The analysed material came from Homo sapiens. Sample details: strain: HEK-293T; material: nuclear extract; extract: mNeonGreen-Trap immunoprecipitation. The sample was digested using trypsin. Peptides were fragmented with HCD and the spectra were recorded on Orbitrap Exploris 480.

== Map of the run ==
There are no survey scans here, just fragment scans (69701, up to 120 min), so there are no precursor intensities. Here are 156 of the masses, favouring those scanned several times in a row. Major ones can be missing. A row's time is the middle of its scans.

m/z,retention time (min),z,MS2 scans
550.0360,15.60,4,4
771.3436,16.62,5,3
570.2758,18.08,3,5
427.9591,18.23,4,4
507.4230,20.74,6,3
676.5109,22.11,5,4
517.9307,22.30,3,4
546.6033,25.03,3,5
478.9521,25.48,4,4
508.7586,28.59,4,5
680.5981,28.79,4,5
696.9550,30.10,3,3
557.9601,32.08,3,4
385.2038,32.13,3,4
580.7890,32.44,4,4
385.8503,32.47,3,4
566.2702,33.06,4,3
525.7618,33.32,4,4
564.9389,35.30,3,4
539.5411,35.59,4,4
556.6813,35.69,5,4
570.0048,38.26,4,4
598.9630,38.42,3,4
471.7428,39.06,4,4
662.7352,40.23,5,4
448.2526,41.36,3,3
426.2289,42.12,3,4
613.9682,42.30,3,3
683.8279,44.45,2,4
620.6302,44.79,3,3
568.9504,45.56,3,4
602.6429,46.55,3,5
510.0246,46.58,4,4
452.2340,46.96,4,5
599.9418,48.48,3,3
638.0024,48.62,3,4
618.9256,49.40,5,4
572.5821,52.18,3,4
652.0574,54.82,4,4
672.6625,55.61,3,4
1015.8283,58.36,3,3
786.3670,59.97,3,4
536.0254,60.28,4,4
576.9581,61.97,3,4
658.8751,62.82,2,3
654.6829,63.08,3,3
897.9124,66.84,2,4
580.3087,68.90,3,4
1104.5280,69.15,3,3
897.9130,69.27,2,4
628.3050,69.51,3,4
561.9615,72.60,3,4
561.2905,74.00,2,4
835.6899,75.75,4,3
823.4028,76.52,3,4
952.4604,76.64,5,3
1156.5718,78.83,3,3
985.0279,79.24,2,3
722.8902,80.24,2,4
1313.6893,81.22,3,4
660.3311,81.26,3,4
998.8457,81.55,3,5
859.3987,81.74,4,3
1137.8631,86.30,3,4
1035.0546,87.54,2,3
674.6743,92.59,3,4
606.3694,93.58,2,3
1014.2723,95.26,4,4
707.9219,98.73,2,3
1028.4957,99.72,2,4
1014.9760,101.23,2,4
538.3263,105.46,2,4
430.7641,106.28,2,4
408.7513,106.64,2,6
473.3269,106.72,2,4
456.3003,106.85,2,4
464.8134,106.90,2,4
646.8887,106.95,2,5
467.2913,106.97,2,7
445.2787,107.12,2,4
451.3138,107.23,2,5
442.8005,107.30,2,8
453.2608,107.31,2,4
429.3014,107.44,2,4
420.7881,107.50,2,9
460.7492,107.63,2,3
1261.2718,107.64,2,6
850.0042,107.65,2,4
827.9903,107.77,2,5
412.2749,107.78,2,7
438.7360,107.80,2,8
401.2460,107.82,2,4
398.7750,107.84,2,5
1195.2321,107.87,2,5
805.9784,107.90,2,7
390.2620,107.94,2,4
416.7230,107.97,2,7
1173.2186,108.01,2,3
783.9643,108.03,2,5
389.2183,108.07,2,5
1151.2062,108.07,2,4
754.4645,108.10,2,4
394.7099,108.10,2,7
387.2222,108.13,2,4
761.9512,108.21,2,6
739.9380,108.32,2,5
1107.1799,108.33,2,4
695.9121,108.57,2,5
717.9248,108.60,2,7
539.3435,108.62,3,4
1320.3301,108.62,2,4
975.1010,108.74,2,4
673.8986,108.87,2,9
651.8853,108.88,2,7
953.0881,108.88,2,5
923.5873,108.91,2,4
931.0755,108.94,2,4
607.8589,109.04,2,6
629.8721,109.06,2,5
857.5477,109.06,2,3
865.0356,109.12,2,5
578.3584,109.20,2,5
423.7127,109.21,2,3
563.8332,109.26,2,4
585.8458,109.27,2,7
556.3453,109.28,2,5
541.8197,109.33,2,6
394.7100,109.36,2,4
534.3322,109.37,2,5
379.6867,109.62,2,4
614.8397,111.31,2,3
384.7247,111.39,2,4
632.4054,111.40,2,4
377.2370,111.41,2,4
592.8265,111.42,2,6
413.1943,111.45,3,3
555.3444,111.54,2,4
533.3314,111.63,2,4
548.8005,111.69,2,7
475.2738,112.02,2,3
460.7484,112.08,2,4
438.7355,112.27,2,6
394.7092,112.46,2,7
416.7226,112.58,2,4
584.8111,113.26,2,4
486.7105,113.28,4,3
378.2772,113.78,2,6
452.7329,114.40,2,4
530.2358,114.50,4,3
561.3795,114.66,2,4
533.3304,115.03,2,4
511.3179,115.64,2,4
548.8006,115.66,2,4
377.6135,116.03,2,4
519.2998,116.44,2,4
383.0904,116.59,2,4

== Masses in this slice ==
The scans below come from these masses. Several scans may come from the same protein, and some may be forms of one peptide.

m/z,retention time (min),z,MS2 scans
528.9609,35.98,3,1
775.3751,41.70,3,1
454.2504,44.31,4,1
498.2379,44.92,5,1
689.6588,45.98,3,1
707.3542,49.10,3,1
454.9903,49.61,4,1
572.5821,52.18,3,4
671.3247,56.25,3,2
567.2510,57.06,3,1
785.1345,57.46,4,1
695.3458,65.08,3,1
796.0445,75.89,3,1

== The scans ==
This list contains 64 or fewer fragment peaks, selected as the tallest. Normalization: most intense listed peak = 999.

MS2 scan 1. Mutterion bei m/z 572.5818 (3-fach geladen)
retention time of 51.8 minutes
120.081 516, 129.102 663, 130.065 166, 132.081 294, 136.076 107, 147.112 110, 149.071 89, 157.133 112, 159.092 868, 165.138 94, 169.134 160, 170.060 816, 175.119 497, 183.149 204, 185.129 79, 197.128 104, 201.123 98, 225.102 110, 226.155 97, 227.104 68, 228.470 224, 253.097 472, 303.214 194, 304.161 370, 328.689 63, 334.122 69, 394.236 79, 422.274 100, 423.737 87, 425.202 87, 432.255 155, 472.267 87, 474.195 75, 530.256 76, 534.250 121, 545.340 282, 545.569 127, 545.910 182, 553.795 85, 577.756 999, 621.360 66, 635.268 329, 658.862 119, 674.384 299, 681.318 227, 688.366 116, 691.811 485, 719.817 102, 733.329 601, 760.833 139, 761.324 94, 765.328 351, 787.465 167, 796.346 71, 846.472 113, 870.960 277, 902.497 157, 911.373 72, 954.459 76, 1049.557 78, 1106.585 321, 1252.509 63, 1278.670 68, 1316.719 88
Rank 1: WM(+15.99)IDSRDDFTEER (confidence 99%)
Peak assignments:
120.081 516 = Imm-F, 129.102 663 = unknown, 130.065 166 = unknown, 132.081 294 = unknown, 136.076 107 = unknown, 147.112 110 = unknown, 149.071 89 = unknown, 157.133 112 = unknown, 159.092 868 = Imm-W, 165.138 94 = unknown, 169.134 160 = unknown, 170.060 816 = unknown, 175.119 497 = y1, 183.149 204 = unknown, 185.129 79 = unknown, 197.128 104 = unknown, 201.123 98 = unknown, 225.102 110 = unknown, 226.155 97 = unknown, 227.104 68 = unknown, 228.470 224 = unknown, 253.097 472 = unknown, 303.214 194 = unknown, 304.161 370 = y2, 328.689 63 = unknown, 334.122 69 = b2, 394.236 79 = unknown, 422.274 100 = unknown, 423.737 87 = unknown, 425.202 87 = unknown, 432.255 155 = unknown, 472.267 87 = unknown, 474.195 75 = int. DSRD, 530.256 76 = unknown, 534.250 121 = y4, 545.340 282 = unknown, 545.569 127 = unknown, 545.910 182 = unknown, 553.795 85 = unknown, 577.756 999 = y9^2, 621.360 66 = unknown, 635.268 329 = y10^2, 658.862 119 = unknown, 674.384 299 = unknown, 681.318 227 = y5, 688.366 116 = unknown, 691.811 485 = y11^2, 719.817 102 = unknown, 733.329 601 = y12-CH4SO^2, 760.833 139 = unknown, 761.324 94 = unknown, 765.328 351 = y12^2, 787.465 167 = unknown, 796.346 71 = y6, 846.472 113 = unknown, 870.960 277 = unknown, 902.497 157 = unknown, 911.373 72 = y7, 954.459 76 = unknown, 1049.557 78 = unknown, 1106.585 321 = unknown, 1252.509 63 = y10-NH3, 1278.670 68 = unknown, 1316.719 88 = unknown
Looks chimeric with: KPPVKPPTEPIGFDLEIEKR (4+), giving b2 226.155, y2 303.214, b4 422.274, y3 432.255, y4 545.340, y5 674.384, y6 787.465, y7 902.497, y8 1049.557, y9 1106.585, y11 1316.719

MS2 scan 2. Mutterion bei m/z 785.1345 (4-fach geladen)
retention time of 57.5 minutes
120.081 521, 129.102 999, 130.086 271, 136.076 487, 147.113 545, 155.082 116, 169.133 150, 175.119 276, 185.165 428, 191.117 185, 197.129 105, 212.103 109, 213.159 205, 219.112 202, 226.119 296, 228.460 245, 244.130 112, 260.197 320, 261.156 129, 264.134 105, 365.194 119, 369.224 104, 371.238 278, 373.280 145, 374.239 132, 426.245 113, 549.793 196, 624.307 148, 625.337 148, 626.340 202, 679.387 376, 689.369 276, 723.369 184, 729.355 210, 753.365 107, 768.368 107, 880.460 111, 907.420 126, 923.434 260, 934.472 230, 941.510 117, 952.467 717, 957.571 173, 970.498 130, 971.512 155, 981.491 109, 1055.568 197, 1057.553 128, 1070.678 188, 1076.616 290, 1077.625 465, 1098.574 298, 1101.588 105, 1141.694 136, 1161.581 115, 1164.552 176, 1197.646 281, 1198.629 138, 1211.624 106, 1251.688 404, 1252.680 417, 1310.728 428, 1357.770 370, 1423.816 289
Rank 1: FAIYRWDPDKAGDKPHMQTYEVDLNK (confidence 90%)
Peak assignments:
120.081 521 = Imm-F, 129.102 999 = y1-H2O, 130.086 271 = y1-NH3, 136.076 487 = Imm-Y, 147.113 545 = y1, 155.082 116 = unknown, 169.133 150 = unknown, 175.119 276 = unknown, 185.165 428 = unknown, 191.117 185 = a2, 197.129 105 = unknown, 212.103 109 = unknown, 213.159 205 = unknown, 219.112 202 = b2, 226.119 296 = unknown, 228.460 245 = unknown, 244.130 112 = y2-NH3, 260.197 320 = unknown, 261.156 129 = y2, 264.134 105 = unknown, 365.194 119 = unknown, 369.224 104 = unknown, 371.238 278 = unknown, 373.280 145 = unknown, 374.239 132 = y3, 426.245 113 = unknown, 549.793 196 = unknown, 624.307 148 = unknown, 625.337 148 = unknown, 626.340 202 = unknown, 679.387 376 = unknown, 689.369 276 = unknown, 723.369 184 = unknown, 729.355 210 = y19^3, 753.365 107 = b19^3, 768.368 107 = b13^2, 880.460 111 = unknown, 907.420 126 = unknown, 923.434 260 = unknown, 934.472 230 = unknown, 941.510 117 = unknown, 952.467 717 = b7, 957.571 173 = unknown, 970.498 130 = unknown, 971.512 155 = unknown, 981.491 109 = y8, 1055.568 197 = unknown, 1057.553 128 = unknown, 1070.678 188 = unknown, 1076.616 290 = unknown, 1077.625 465 = unknown, 1098.574 298 = unknown, 1101.588 105 = unknown, 1141.694 136 = unknown, 1161.581 115 = unknown, 1164.552 176 = b9, 1197.646 281 = unknown, 1198.629 138 = unknown, 1211.624 106 = unknown, 1251.688 404 = unknown, 1252.680 417 = unknown, 1310.728 428 = unknown, 1357.770 370 = unknown, 1423.816 289 = unknown
Looks chimeric with: QRHELLLGAGSGPGAGQQQATPGALLQAGPPR (4+), giving y1 175.119, y3 369.224, y4 426.245, y6 625.337, y11 1076.616

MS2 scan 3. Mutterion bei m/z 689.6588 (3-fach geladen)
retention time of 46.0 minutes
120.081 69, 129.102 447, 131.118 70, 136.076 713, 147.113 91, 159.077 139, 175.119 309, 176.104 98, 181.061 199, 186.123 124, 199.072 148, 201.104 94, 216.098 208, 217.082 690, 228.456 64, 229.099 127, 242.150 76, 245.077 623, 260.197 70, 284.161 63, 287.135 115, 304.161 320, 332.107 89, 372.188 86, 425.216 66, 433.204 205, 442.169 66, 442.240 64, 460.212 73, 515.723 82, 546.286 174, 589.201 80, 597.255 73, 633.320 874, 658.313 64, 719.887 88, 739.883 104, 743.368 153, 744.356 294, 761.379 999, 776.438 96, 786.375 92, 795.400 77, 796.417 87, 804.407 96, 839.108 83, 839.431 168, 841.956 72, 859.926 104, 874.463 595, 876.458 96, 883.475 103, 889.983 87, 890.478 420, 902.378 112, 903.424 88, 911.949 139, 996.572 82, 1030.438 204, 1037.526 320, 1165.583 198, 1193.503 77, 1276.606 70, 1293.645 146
Rank 1: DESQEGKQQYLQSIEER (confidence 99%)
Peak assignments:
120.081 69 = unknown, 129.102 447 = unknown, 131.118 70 = unknown, 136.076 713 = Imm-Y, 147.113 91 = unknown, 159.077 139 = unknown, 175.119 309 = y1, 176.104 98 = unknown, 181.061 199 = unknown, 186.123 124 = int. GK, 199.072 148 = unknown, 201.104 94 = unknown, 216.098 208 = int. SQ, 217.082 690 = a2, 228.456 64 = unknown, 229.099 127 = unknown, 242.150 76 = int. LQ, 245.077 623 = b2, 260.197 70 = unknown, 284.161 63 = unknown, 287.135 115 = y2-NH3, 304.161 320 = y2, 332.107 89 = b3, 372.188 86 = y6-H2O^2, 425.216 66 = unknown, 433.204 205 = y3, 442.169 66 = unknown, 442.240 64 = int. GKQQ, 460.212 73 = unknown, 515.723 82 = b9^2, 546.286 174 = y4, 589.201 80 = b5, 597.255 73 = b10^2, 633.320 874 = y5, 658.313 64 = unknown, 719.887 88 = unknown, 739.883 104 = y12^2, 743.368 153 = y6-H2O, 744.356 294 = y6-NH3, 761.379 999 = y6, 776.438 96 = unknown, 786.375 92 = unknown, 795.400 77 = y13-H2O^2, 796.417 87 = unknown, 804.407 96 = y13^2, 839.108 83 = unknown, 839.431 168 = unknown, 841.956 72 = unknown, 859.926 104 = y14-NH3^2, 874.463 595 = y7, 876.458 96 = unknown, 883.475 103 = unknown, 889.983 87 = unknown, 890.478 420 = unknown, 902.378 112 = b8, 903.424 88 = y15-NH3^2, 911.949 139 = y15^2, 996.572 82 = unknown, 1030.438 204 = b9, 1037.526 320 = y8, 1165.583 198 = y9, 1193.503 77 = b10, 1276.606 70 = y10-NH3, 1293.645 146 = y10

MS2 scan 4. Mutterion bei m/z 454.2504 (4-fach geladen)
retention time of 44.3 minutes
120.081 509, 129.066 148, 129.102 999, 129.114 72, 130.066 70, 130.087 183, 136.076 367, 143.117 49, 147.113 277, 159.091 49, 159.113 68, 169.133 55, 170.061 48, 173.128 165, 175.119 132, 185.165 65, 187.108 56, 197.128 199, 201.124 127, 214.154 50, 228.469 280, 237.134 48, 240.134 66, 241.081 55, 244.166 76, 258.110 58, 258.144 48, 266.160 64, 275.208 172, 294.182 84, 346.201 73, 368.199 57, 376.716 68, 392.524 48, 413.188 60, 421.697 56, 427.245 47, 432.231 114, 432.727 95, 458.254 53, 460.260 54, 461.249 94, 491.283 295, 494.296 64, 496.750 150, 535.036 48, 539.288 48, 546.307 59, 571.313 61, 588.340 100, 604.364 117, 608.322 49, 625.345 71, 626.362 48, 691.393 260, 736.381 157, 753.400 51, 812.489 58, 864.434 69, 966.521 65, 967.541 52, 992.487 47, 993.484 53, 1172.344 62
Rank 1: QIVHFQQELSLSEKK (confidence 99%)
Peak assignments:
120.081 509 = Imm-F, 129.066 148 = unknown, 129.102 999 = y1-H2O, 129.114 72 = unknown, 130.066 70 = unknown, 130.087 183 = y1-NH3, 136.076 367 = unknown, 143.117 49 = unknown, 147.113 277 = y1, 159.091 49 = unknown, 159.113 68 = unknown, 169.133 55 = unknown, 170.061 48 = unknown, 173.128 165 = int. LS-CO, 175.119 132 = unknown, 185.165 65 = unknown, 187.108 56 = unknown, 197.128 199 = unknown, 201.124 127 = int. LS, 214.154 50 = a2, 228.469 280 = unknown, 237.134 48 = int. VH, 240.134 66 = int. EK-H2O, 241.081 55 = unknown, 244.166 76 = unknown, 258.110 58 = int. QE, 258.144 48 = int. EK, 266.160 64 = unknown, 275.208 172 = y2, 294.182 84 = unknown, 346.201 73 = y6^2, 368.199 57 = b6-H2O^2, 376.716 68 = unknown, 392.524 48 = unknown, 413.188 60 = unknown, 421.697 56 = unknown, 427.245 47 = unknown, 432.231 114 = b7-H2O^2, 432.727 95 = b7-NH3^2, 458.254 53 = y8-H2O^2, 460.260 54 = b4-H2O, 461.249 94 = b4-NH3, 491.283 295 = y4, 494.296 64 = unknown, 496.750 150 = b8-H2O^2, 535.036 48 = unknown, 539.288 48 = unknown, 546.307 59 = unknown, 571.313 61 = unknown, 588.340 100 = unknown, 604.364 117 = y5, 608.322 49 = b5-NH3, 625.345 71 = b5, 626.362 48 = unknown, 691.393 260 = y6, 736.381 157 = b6-NH3, 753.400 51 = b6, 812.489 58 = unknown, 864.434 69 = b7-NH3, 966.521 65 = unknown, 967.541 52 = unknown, 992.487 47 = b8-H2O, 993.484 53 = b8-NH3, 1172.344 62 = unknown

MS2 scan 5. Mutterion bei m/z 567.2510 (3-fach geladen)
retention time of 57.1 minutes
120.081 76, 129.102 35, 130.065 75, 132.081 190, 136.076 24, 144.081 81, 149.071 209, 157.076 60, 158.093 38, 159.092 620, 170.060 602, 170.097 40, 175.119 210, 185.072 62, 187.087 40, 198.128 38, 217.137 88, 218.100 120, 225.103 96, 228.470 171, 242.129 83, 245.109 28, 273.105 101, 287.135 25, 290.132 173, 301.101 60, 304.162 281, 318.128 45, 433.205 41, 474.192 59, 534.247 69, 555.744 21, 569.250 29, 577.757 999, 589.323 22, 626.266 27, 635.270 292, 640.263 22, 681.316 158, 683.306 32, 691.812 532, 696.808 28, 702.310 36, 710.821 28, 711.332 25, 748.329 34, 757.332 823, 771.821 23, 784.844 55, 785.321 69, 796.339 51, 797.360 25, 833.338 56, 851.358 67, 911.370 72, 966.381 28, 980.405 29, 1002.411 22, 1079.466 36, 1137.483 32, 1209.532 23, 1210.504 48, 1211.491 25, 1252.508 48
Relative to scan 1, this peptide measures about 15.99 Da lighter. Recurring here: scan 1's y2, y4, y5, y6, y7, y9^2, y10^2 and y11^2. Shifted by that mass, divided by the ion's charge: scan 1's b2 to 318.128, y12^2 to 757.332.
Rank 1: WMIDSRDDFTEER (confidence 99%)
Peak assignments:
120.081 76 = Imm-F, 129.102 35 = unknown, 130.065 75 = unknown, 132.081 190 = unknown, 136.076 24 = unknown, 144.081 81 = unknown, 149.071 209 = unknown, 157.076 60 = unknown, 158.093 38 = y1-NH3, 159.092 620 = Imm-W, 170.060 602 = unknown, 170.097 40 = unknown, 175.119 210 = y1, 185.072 62 = unknown, 187.087 40 = unknown, 198.128 38 = unknown, 217.137 88 = unknown, 218.100 120 = unknown, 225.103 96 = unknown, 228.470 171 = unknown, 242.129 83 = unknown, 245.109 28 = unknown, 273.105 101 = unknown, 287.135 25 = y2-NH3, 290.132 173 = a2, 301.101 60 = unknown, 304.162 281 = y2, 318.128 45 = b2, 433.205 41 = y3, 474.192 59 = int. DSRD, 534.247 69 = y4, 555.744 21 = unknown, 569.250 29 = y9-NH3^2, 577.757 999 = y9^2, 589.323 22 = unknown, 626.266 27 = y10-H2O^2, 635.270 292 = y10^2, 640.263 22 = unknown, 681.316 158 = y5, 683.306 32 = y11-NH3^2, 691.812 532 = y11^2, 696.808 28 = unknown, 702.310 36 = unknown, 710.821 28 = unknown, 711.332 25 = unknown, 748.329 34 = y12-H2O^2, 757.332 823 = y12^2, 771.821 23 = unknown, 784.844 55 = unknown, 785.321 69 = unknown, 796.339 51 = y6, 797.360 25 = unknown, 833.338 56 = unknown, 851.358 67 = unknown, 911.370 72 = y7, 966.381 28 = unknown, 980.405 29 = unknown, 1002.411 22 = b8-NH3, 1079.466 36 = unknown, 1137.483 32 = y9-NH3, 1209.532 23 = unknown, 1210.504 48 = unknown, 1211.491 25 = unknown, 1252.508 48 = y10-NH3

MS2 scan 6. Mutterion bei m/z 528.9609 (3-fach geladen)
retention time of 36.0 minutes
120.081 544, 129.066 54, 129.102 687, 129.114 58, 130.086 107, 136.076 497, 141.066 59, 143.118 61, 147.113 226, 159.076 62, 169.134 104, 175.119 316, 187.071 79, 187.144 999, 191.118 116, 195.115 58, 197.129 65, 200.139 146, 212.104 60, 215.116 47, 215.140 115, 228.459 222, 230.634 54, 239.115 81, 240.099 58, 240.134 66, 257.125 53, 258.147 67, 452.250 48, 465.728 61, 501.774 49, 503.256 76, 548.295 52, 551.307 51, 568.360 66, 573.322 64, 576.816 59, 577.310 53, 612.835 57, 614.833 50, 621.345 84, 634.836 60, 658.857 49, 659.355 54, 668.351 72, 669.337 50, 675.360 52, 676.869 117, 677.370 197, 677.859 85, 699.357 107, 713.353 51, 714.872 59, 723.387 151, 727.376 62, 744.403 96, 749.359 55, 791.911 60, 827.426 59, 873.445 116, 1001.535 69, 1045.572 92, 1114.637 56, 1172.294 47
Rank 1: TIQQLKEQLNNQK (confidence 99%)
Peak assignments:
120.081 544 = unknown, 129.066 54 = unknown, 129.102 687 = y1-H2O, 129.114 58 = unknown, 130.086 107 = y1-NH3, 136.076 497 = unknown, 141.066 59 = unknown, 143.118 61 = unknown, 147.113 226 = y1, 159.076 62 = unknown, 169.134 104 = unknown, 175.119 316 = unknown, 187.071 79 = unknown, 187.144 999 = a2, 191.118 116 = unknown, 195.115 58 = y3^2, 197.129 65 = b2-H2O, 200.139 146 = unknown, 212.104 60 = unknown, 215.116 47 = unknown, 215.140 115 = b2, 228.459 222 = unknown, 230.634 54 = unknown, 239.115 81 = unknown, 240.099 58 = unknown, 240.134 66 = unknown, 257.125 53 = unknown, 258.147 67 = y2-NH3, 452.250 48 = unknown, 465.728 61 = unknown, 501.774 49 = unknown, 503.256 76 = y4, 548.295 52 = unknown, 551.307 51 = unknown, 568.360 66 = unknown, 573.322 64 = unknown, 576.816 59 = unknown, 577.310 53 = unknown, 612.835 57 = y10-H2O^2, 614.833 50 = unknown, 621.345 84 = unknown, 634.836 60 = unknown, 658.857 49 = unknown, 659.355 54 = unknown, 668.351 72 = unknown, 669.337 50 = unknown, 675.360 52 = unknown, 676.869 117 = y11-H2O^2, 677.370 197 = y11-NH3^2, 677.859 85 = unknown, 699.357 107 = unknown, 713.353 51 = unknown, 714.872 59 = unknown, 723.387 151 = unknown, 727.376 62 = y6-NH3, 744.403 96 = y6, 749.359 55 = unknown, 791.911 60 = unknown, 827.426 59 = unknown, 873.445 116 = y7, 1001.535 69 = y8, 1045.572 92 = unknown, 1114.637 56 = y9, 1172.294 47 = unknown

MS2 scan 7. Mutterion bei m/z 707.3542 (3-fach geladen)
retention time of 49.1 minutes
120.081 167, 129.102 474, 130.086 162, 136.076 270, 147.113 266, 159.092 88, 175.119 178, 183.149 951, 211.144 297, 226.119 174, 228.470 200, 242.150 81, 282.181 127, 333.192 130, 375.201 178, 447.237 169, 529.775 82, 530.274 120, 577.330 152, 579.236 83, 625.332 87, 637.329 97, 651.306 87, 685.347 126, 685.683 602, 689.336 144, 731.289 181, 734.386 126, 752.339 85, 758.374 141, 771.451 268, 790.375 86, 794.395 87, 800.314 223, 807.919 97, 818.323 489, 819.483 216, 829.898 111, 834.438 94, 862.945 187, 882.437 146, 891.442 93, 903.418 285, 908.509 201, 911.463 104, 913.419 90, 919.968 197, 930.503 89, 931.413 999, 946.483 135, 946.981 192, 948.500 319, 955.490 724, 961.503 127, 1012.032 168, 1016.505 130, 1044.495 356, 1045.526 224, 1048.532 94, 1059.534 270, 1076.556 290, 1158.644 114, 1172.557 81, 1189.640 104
Rank 1: RENESDSLIQELETSNKK (confidence 90%)
Peak assignments:
120.081 167 = unknown, 129.102 474 = y1-H2O, 130.086 162 = y1-NH3, 136.076 270 = unknown, 147.113 266 = y1, 159.092 88 = unknown, 175.119 178 = unknown, 183.149 951 = unknown, 211.144 297 = unknown, 226.119 174 = unknown, 228.470 200 = unknown, 242.150 81 = unknown, 282.181 127 = unknown, 333.192 130 = unknown, 375.201 178 = unknown, 447.237 169 = unknown, 529.775 82 = y9-H2O^2, 530.274 120 = y9-NH3^2, 577.330 152 = y5, 579.236 83 = unknown, 625.332 87 = unknown, 637.329 97 = unknown, 651.306 87 = b11^2, 685.347 126 = unknown, 685.683 602 = unknown, 689.336 144 = unknown, 731.289 181 = b6, 734.386 126 = unknown, 752.339 85 = unknown, 758.374 141 = unknown, 771.451 268 = unknown, 790.375 86 = unknown, 794.395 87 = unknown, 800.314 223 = b7-H2O, 807.919 97 = unknown, 818.323 489 = b7, 819.483 216 = unknown, 829.898 111 = unknown, 834.438 94 = unknown, 862.945 187 = unknown, 882.437 146 = unknown, 891.442 93 = unknown, 903.418 285 = a8, 908.509 201 = unknown, 911.463 104 = unknown, 913.419 90 = unknown, 919.968 197 = unknown, 930.503 89 = unknown, 931.413 999 = b8, 946.483 135 = unknown, 946.981 192 = unknown, 948.500 319 = y8, 955.490 724 = unknown, 961.503 127 = unknown, 1012.032 168 = unknown, 1016.505 130 = a9, 1044.495 356 = b9, 1045.526 224 = unknown, 1048.532 94 = unknown, 1059.534 270 = y9-NH3, 1076.556 290 = y9, 1158.644 114 = unknown, 1172.557 81 = b10, 1189.640 104 = y10

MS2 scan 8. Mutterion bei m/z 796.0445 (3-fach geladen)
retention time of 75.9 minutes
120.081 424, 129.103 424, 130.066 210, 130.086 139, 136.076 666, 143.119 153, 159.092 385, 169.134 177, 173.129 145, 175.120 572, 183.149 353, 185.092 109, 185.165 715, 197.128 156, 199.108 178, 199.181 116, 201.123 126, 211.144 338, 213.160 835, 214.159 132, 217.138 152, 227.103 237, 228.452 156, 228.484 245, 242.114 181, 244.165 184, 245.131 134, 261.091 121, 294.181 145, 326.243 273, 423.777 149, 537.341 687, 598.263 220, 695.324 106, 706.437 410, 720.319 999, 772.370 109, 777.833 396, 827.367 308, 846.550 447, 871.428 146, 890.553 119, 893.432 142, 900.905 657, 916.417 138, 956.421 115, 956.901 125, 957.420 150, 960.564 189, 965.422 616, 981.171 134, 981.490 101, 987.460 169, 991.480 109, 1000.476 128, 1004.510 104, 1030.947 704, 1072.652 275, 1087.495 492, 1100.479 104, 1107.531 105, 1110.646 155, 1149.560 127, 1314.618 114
Rank 1: VLLMEFVDGGQVNDRDYMER (confidence 99%)
Peak assignments:
120.081 424 = Imm-F, 129.103 424 = unknown, 130.066 210 = unknown, 130.086 139 = unknown, 136.076 666 = Imm-Y, 143.119 153 = unknown, 159.092 385 = unknown, 169.134 177 = unknown, 173.129 145 = unknown, 175.120 572 = y1, 183.149 353 = unknown, 185.092 109 = unknown, 185.165 715 = a2, 197.128 156 = unknown, 199.108 178 = unknown, 199.181 116 = unknown, 201.123 126 = unknown, 211.144 338 = unknown, 213.160 835 = b2, 214.159 132 = unknown, 217.138 152 = int. LM-CO, 227.103 237 = unknown, 228.452 156 = unknown, 228.484 245 = unknown, 242.114 181 = unknown, 244.165 184 = unknown, 245.131 134 = int. LM, 261.091 121 = int. ME, 294.181 145 = unknown, 326.243 273 = b3, 423.777 149 = unknown, 537.341 687 = unknown, 598.263 220 = y4, 695.324 106 = unknown, 706.437 410 = unknown, 720.319 999 = y12^2, 772.370 109 = unknown, 777.833 396 = y13^2, 827.367 308 = y14^2, 846.550 447 = unknown, 871.428 146 = unknown, 890.553 119 = unknown, 893.432 142 = unknown, 900.905 657 = y15^2, 916.417 138 = unknown, 956.421 115 = y16-H2O^2, 956.901 125 = y16-NH3^2, 957.420 150 = unknown, 960.564 189 = unknown, 965.422 616 = y16^2, 981.171 134 = unknown, 981.490 101 = unknown, 987.460 169 = unknown, 991.480 109 = unknown, 1000.476 128 = unknown, 1004.510 104 = b9, 1030.947 704 = y17^2, 1072.652 275 = unknown, 1087.495 492 = y18^2, 1100.479 104 = unknown, 1107.531 105 = unknown, 1110.646 155 = unknown, 1149.560 127 = unknown, 1314.618 114 = unknown

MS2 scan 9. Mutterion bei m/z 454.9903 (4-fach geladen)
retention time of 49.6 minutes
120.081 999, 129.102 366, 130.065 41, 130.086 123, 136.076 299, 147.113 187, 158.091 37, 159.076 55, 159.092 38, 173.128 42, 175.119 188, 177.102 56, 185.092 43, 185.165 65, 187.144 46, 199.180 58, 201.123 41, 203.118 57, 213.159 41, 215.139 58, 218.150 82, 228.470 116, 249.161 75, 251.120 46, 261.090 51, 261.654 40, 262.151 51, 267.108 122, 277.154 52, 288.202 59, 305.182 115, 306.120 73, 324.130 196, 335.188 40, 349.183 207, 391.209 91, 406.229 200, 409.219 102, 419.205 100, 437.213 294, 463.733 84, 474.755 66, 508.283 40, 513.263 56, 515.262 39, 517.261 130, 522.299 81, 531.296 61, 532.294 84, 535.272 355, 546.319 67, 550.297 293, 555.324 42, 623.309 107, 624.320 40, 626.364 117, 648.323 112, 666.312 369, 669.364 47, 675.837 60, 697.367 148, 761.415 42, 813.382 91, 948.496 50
Rank 1: NEKDNALLSAIEESRK (confidence 85%)
Peak assignments:
120.081 999 = unknown, 129.102 366 = y1-H2O, 130.065 41 = unknown, 130.086 123 = y1-NH3, 136.076 299 = unknown, 147.113 187 = y1, 158.091 37 = unknown, 159.076 55 = unknown, 159.092 38 = unknown, 173.128 42 = unknown, 175.119 188 = unknown, 177.102 56 = unknown, 185.092 43 = unknown, 185.165 65 = unknown, 187.144 46 = unknown, 199.180 58 = unknown, 201.123 41 = unknown, 203.118 57 = unknown, 213.159 41 = unknown, 215.139 58 = unknown, 218.150 82 = unknown, 228.470 116 = unknown, 249.161 75 = unknown, 251.120 46 = unknown, 261.090 51 = unknown, 261.654 40 = unknown, 262.151 51 = unknown, 267.108 122 = unknown, 277.154 52 = unknown, 288.202 59 = unknown, 305.182 115 = unknown, 306.120 73 = unknown, 324.130 196 = unknown, 335.188 40 = unknown, 349.183 207 = unknown, 391.209 91 = unknown, 406.229 200 = y11^3, 409.219 102 = unknown, 419.205 100 = unknown, 437.213 294 = unknown, 463.733 84 = unknown, 474.755 66 = unknown, 508.283 40 = y9-NH3^2, 513.263 56 = unknown, 515.262 39 = unknown, 517.261 130 = unknown, 522.299 81 = unknown, 531.296 61 = unknown, 532.294 84 = unknown, 535.272 355 = unknown, 546.319 67 = unknown, 550.297 293 = unknown, 555.324 42 = unknown, 623.309 107 = unknown, 624.320 40 = unknown, 626.364 117 = unknown, 648.323 112 = y5, 666.312 369 = unknown, 669.364 47 = unknown, 675.837 60 = unknown, 697.367 148 = unknown, 761.415 42 = y6, 813.382 91 = unknown, 948.496 50 = unknown
Looks chimeric with: EHGLIFMETSAK (3+), giving y2 218.150, b2 267.108, y3 305.182, b3 324.130, b4 437.213, y5 535.272, b5 550.297, y6 666.312, b6 697.367, y7 813.382

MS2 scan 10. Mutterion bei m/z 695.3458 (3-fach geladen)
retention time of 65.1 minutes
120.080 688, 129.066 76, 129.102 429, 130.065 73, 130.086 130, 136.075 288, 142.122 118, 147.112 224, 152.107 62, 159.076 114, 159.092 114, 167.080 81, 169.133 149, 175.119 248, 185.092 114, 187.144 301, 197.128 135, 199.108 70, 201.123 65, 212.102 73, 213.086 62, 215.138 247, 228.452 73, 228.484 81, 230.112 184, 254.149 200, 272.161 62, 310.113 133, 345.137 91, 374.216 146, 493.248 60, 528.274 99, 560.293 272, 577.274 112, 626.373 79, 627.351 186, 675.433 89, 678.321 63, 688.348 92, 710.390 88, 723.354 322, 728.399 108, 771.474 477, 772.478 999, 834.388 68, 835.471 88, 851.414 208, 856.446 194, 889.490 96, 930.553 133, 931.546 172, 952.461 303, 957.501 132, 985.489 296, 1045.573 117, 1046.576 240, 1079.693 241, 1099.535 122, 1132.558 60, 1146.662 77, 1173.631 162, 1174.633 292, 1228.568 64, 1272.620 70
Rank 1: IREEVTQEFTQYWAQR (confidence 99%)
Peak assignments:
120.080 688 = Imm-F, 129.066 76 = unknown, 129.102 429 = unknown, 130.065 73 = unknown, 130.086 130 = unknown, 136.075 288 = Imm-Y, 142.122 118 = unknown, 147.112 224 = unknown, 152.107 62 = unknown, 159.076 114 = unknown, 159.092 114 = Imm-W, 167.080 81 = unknown, 169.133 149 = unknown, 175.119 248 = y1, 185.092 114 = unknown, 187.144 301 = unknown, 197.128 135 = unknown, 199.108 70 = unknown, 201.123 65 = unknown, 212.102 73 = unknown, 213.086 62 = unknown, 215.138 247 = unknown, 228.452 73 = unknown, 228.484 81 = unknown, 230.112 184 = unknown, 254.149 200 = unknown, 272.161 62 = unknown, 310.113 133 = unknown, 345.137 91 = unknown, 374.216 146 = y3, 493.248 60 = b8^2, 528.274 99 = b4, 560.293 272 = y4, 577.274 112 = unknown, 626.373 79 = unknown, 627.351 186 = b5, 675.433 89 = unknown, 678.321 63 = unknown, 688.348 92 = unknown, 710.390 88 = b6-H2O, 723.354 322 = y5, 728.399 108 = b6, 771.474 477 = unknown, 772.478 999 = unknown, 834.388 68 = y6-NH3, 835.471 88 = unknown, 851.414 208 = y6, 856.446 194 = b7, 889.490 96 = unknown, 930.553 133 = unknown, 931.546 172 = unknown, 952.461 303 = y7, 957.501 132 = a8, 985.489 296 = b8, 1045.573 117 = unknown, 1046.576 240 = unknown, 1079.693 241 = unknown, 1099.535 122 = y8, 1132.558 60 = b9, 1146.662 77 = unknown, 1173.631 162 = unknown, 1174.633 292 = unknown, 1228.568 64 = y9, 1272.620 70 = unknown

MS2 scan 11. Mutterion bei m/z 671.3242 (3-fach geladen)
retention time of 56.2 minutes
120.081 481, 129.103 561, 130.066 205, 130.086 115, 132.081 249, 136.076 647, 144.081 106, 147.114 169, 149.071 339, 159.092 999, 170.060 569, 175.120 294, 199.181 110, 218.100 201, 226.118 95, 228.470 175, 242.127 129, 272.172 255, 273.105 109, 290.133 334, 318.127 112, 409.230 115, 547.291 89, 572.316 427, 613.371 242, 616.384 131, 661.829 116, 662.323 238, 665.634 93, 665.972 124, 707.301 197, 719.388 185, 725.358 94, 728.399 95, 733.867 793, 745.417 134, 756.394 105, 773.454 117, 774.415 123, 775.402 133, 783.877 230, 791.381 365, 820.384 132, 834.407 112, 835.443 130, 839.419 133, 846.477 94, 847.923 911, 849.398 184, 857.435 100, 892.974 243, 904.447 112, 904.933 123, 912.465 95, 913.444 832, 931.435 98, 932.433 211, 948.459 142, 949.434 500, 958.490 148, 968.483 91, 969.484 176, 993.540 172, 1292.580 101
Against scan 5, this peptide measures about 312.22 Da heavier. Recurring here: that scan's b2. Moved by the same mass, divided by the ion's charge: scan 5's y2 to 616.384 (y5 here), y3 to 745.417 (y6 here), y4 to 846.477 (y7 here), y5 to 993.540 (y8 here), y9^2 to 733.867 (y12^2 here).
Rank 1: WMIDSRDDFTEERLAK (confidence 99%)
Peak assignments:
120.081 481 = Imm-F, 129.103 561 = y1-H2O, 130.066 205 = unknown, 130.086 115 = y1-NH3, 132.081 249 = unknown, 136.076 647 = unknown, 144.081 106 = unknown, 147.114 169 = y1, 149.071 339 = unknown, 159.092 999 = Imm-W, 170.060 569 = unknown, 175.120 294 = unknown, 199.181 110 = unknown, 218.100 201 = unknown, 226.118 95 = unknown, 228.470 175 = unknown, 242.127 129 = unknown, 272.172 255 = unknown, 273.105 109 = unknown, 290.133 334 = a2, 318.127 112 = b2, 409.230 115 = unknown, 547.291 89 = unknown, 572.316 427 = unknown, 613.371 242 = unknown, 616.384 131 = y5, 661.829 116 = unknown, 662.323 238 = unknown, 665.634 93 = unknown, 665.972 124 = unknown, 707.301 197 = unknown, 719.388 185 = unknown, 725.358 94 = y12-NH3^2, 728.399 95 = y6-NH3, 733.867 793 = y12^2, 745.417 134 = y6, 756.394 105 = unknown, 773.454 117 = unknown, 774.415 123 = unknown, 775.402 133 = unknown, 783.877 230 = unknown, 791.381 365 = y13^2, 820.384 132 = unknown, 834.407 112 = unknown, 835.443 130 = unknown, 839.419 133 = unknown, 846.477 94 = y7, 847.923 911 = y14^2, 849.398 184 = unknown, 857.435 100 = unknown, 892.974 243 = unknown, 904.447 112 = y15-H2O^2, 904.933 123 = y15-NH3^2, 912.465 95 = unknown, 913.444 832 = y15^2, 931.435 98 = unknown, 932.433 211 = unknown, 948.459 142 = unknown, 949.434 500 = unknown, 958.490 148 = unknown, 968.483 91 = unknown, 969.484 176 = unknown, 993.540 172 = y8, 1292.580 101 = unknown

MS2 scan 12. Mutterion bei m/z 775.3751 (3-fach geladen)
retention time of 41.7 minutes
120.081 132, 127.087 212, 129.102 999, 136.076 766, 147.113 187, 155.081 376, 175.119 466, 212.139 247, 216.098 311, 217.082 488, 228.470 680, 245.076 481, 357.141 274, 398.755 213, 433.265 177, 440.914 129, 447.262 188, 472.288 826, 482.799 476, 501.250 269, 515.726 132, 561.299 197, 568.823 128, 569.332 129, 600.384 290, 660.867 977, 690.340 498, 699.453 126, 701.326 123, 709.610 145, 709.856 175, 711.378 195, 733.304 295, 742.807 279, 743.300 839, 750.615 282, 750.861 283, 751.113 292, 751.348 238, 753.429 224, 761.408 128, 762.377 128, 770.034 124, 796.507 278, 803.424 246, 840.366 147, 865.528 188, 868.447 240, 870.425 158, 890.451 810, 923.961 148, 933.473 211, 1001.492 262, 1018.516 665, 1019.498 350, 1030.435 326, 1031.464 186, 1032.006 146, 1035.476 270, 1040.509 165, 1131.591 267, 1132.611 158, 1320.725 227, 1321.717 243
Relative to scan 3, the neutral mass is about 257.15 Da heavier. The peaks in common include scan 3's b2, b9 and b9^2. Shifted by that mass: scan 3's y2 to 561.299 (y4 here), y3 to 690.340 (y5 here), y4 to 803.424 (y6 here), y5 to 890.451 (y7 here), y6 to 1018.516 (y8 here).
Rank 1: DESQEGKQQYLQSIEEREK (confidence 99%)
Peak assignments:
120.081 132 = unknown, 127.087 212 = unknown, 129.102 999 = y1-H2O, 136.076 766 = Imm-Y, 147.113 187 = y1, 155.081 376 = unknown, 175.119 466 = unknown, 212.139 247 = unknown, 216.098 311 = unknown, 217.082 488 = a2, 228.470 680 = unknown, 245.076 481 = b2, 357.141 274 = unknown, 398.755 213 = unknown, 433.265 177 = unknown, 440.914 129 = unknown, 447.262 188 = unknown, 472.288 826 = unknown, 482.799 476 = unknown, 501.250 269 = y8-NH3^2, 515.726 132 = b9^2, 561.299 197 = y4, 568.823 128 = unknown, 569.332 129 = unknown, 600.384 290 = unknown, 660.867 977 = unknown, 690.340 498 = y5, 699.453 126 = unknown, 701.326 123 = unknown, 709.610 145 = unknown, 709.856 175 = unknown, 711.378 195 = unknown, 733.304 295 = unknown, 742.807 279 = unknown, 743.300 839 = unknown, 750.615 282 = unknown, 750.861 283 = unknown, 751.113 292 = unknown, 751.348 238 = unknown, 753.429 224 = unknown, 761.408 128 = unknown, 762.377 128 = unknown, 770.034 124 = unknown, 796.507 278 = unknown, 803.424 246 = y6, 840.366 147 = unknown, 865.528 188 = unknown, 868.447 240 = y14^2, 870.425 158 = unknown, 890.451 810 = y7, 923.961 148 = y15-H2O^2, 933.473 211 = unknown, 1001.492 262 = y8-NH3, 1018.516 665 = y8, 1019.498 350 = unknown, 1030.435 326 = b9, 1031.464 186 = unknown, 1032.006 146 = y17-NH3^2, 1035.476 270 = unknown, 1040.509 165 = y17^2, 1131.591 267 = y9, 1132.611 158 = unknown, 1320.725 227 = unknown, 1321.717 243 = unknown

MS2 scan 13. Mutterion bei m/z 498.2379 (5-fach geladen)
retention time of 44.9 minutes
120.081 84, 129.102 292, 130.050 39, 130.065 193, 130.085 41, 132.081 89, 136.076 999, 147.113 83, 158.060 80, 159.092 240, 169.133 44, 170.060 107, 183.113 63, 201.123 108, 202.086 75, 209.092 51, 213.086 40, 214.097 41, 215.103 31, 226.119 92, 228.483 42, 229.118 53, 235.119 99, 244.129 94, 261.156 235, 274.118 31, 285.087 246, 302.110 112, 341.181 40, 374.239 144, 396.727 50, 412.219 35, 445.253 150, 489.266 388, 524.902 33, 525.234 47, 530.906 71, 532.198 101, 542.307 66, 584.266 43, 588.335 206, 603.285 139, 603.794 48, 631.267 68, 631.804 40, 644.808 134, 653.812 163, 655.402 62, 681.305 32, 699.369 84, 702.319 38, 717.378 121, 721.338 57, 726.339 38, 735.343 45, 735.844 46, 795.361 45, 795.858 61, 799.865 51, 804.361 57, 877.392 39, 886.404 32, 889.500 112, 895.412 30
Relative to scan 2, this peptide measures about 650.36 Da lighter. The peaks in common include that scan's y1, y2 and y3. Shifted by that mass: scan 2's b7 to 302.110 (b2 here).
Rank 1: WDPDKAGDKPHMQTYEVDLNK (confidence 90%)
Peak assignments:
120.081 84 = unknown, 129.102 292 = y1-H2O, 130.050 39 = unknown, 130.065 193 = unknown, 130.085 41 = y1-NH3, 132.081 89 = unknown, 136.076 999 = Imm-Y, 147.113 83 = y1, 158.060 80 = unknown, 159.092 240 = Imm-W, 169.133 44 = unknown, 170.060 107 = unknown, 183.113 63 = unknown, 201.123 108 = int. EV-CO, 202.086 75 = unknown, 209.092 51 = unknown, 213.086 40 = int. DP, 214.097 41 = unknown, 215.103 31 = int. VD, 226.119 92 = unknown, 228.483 42 = unknown, 229.118 53 = int. EV, 235.119 99 = int. PH, 244.129 94 = y2-NH3, 261.156 235 = y2, 274.118 31 = a2, 285.087 246 = unknown, 302.110 112 = b2, 341.181 40 = int. PDK, 374.239 144 = y3, 396.727 50 = unknown, 412.219 35 = int. PDKA, 445.253 150 = unknown, 489.266 388 = y4, 524.902 33 = unknown, 525.234 47 = unknown, 530.906 71 = unknown, 532.198 101 = unknown, 542.307 66 = unknown, 584.266 43 = int. PDKAGD, 588.335 206 = y5, 603.285 139 = unknown, 603.794 48 = unknown, 631.267 68 = unknown, 631.804 40 = unknown, 644.808 134 = unknown, 653.812 163 = unknown, 655.402 62 = unknown, 681.305 32 = b12-NH3^2, 699.369 84 = y6-H2O, 702.319 38 = unknown, 717.378 121 = y6, 721.338 57 = unknown, 726.339 38 = unknown, 735.343 45 = unknown, 735.844 46 = unknown, 795.361 45 = b14-H2O^2, 795.858 61 = b14-NH3^2, 799.865 51 = unknown, 804.361 57 = b14^2, 877.392 39 = b15-NH3^2, 886.404 32 = unknown, 889.500 112 = unknown, 895.412 30 = unknown

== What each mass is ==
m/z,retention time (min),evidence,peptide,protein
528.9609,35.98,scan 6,TIQQLKEQLNNQK,KIF20B
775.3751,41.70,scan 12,DESQEGKQQYLQSIEEREK,SDHB
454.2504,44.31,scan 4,QIVHFQQELSLSEKK,KIF20B
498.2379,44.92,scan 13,WDPDKAGDKPHMQTYEVDLNK,SDHB
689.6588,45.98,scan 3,DESQEGKQQYLQSIEER,SDHB
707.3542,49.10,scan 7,RENESDSLIQELETSNKK,KIF20B
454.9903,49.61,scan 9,NEKDNALLSAIEESRK,NUP93
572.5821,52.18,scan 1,WM(+15.99)IDSRDDFTEER,SDHB
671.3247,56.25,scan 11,WMIDSRDDFTEERLAK,SDHB
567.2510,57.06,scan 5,WMIDSRDDFTEER,SDHB
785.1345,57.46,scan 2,FAIYRWDPDKAGDKPHMQTYEVDLNK,SDHB
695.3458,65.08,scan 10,IREEVTQEFTQYWAQR,KIF20B
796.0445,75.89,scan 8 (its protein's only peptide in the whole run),VLLMEFVDGGQVNDRDYMER,ADCK1 (rests on one peptide)

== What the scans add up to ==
- Scans 1, 2, 3, 5, 11, 12 and 13: 6 peptides of Succinate dehydrogenase [ubiquinone] iron-sulfur subunit, mitochondrial (SDHB, P21912). These scans cover residues 42-67, 161-179 and 218-233 of its 280 residues.
- Scans 4, 6, 7 and 10: 4 peptides of Kinesin-like protein KIF20B (KIF20B, Q96Q89). These scans cover residues 601-616, 741-758, 911-925 and 1340-1352 of its 1820 residues.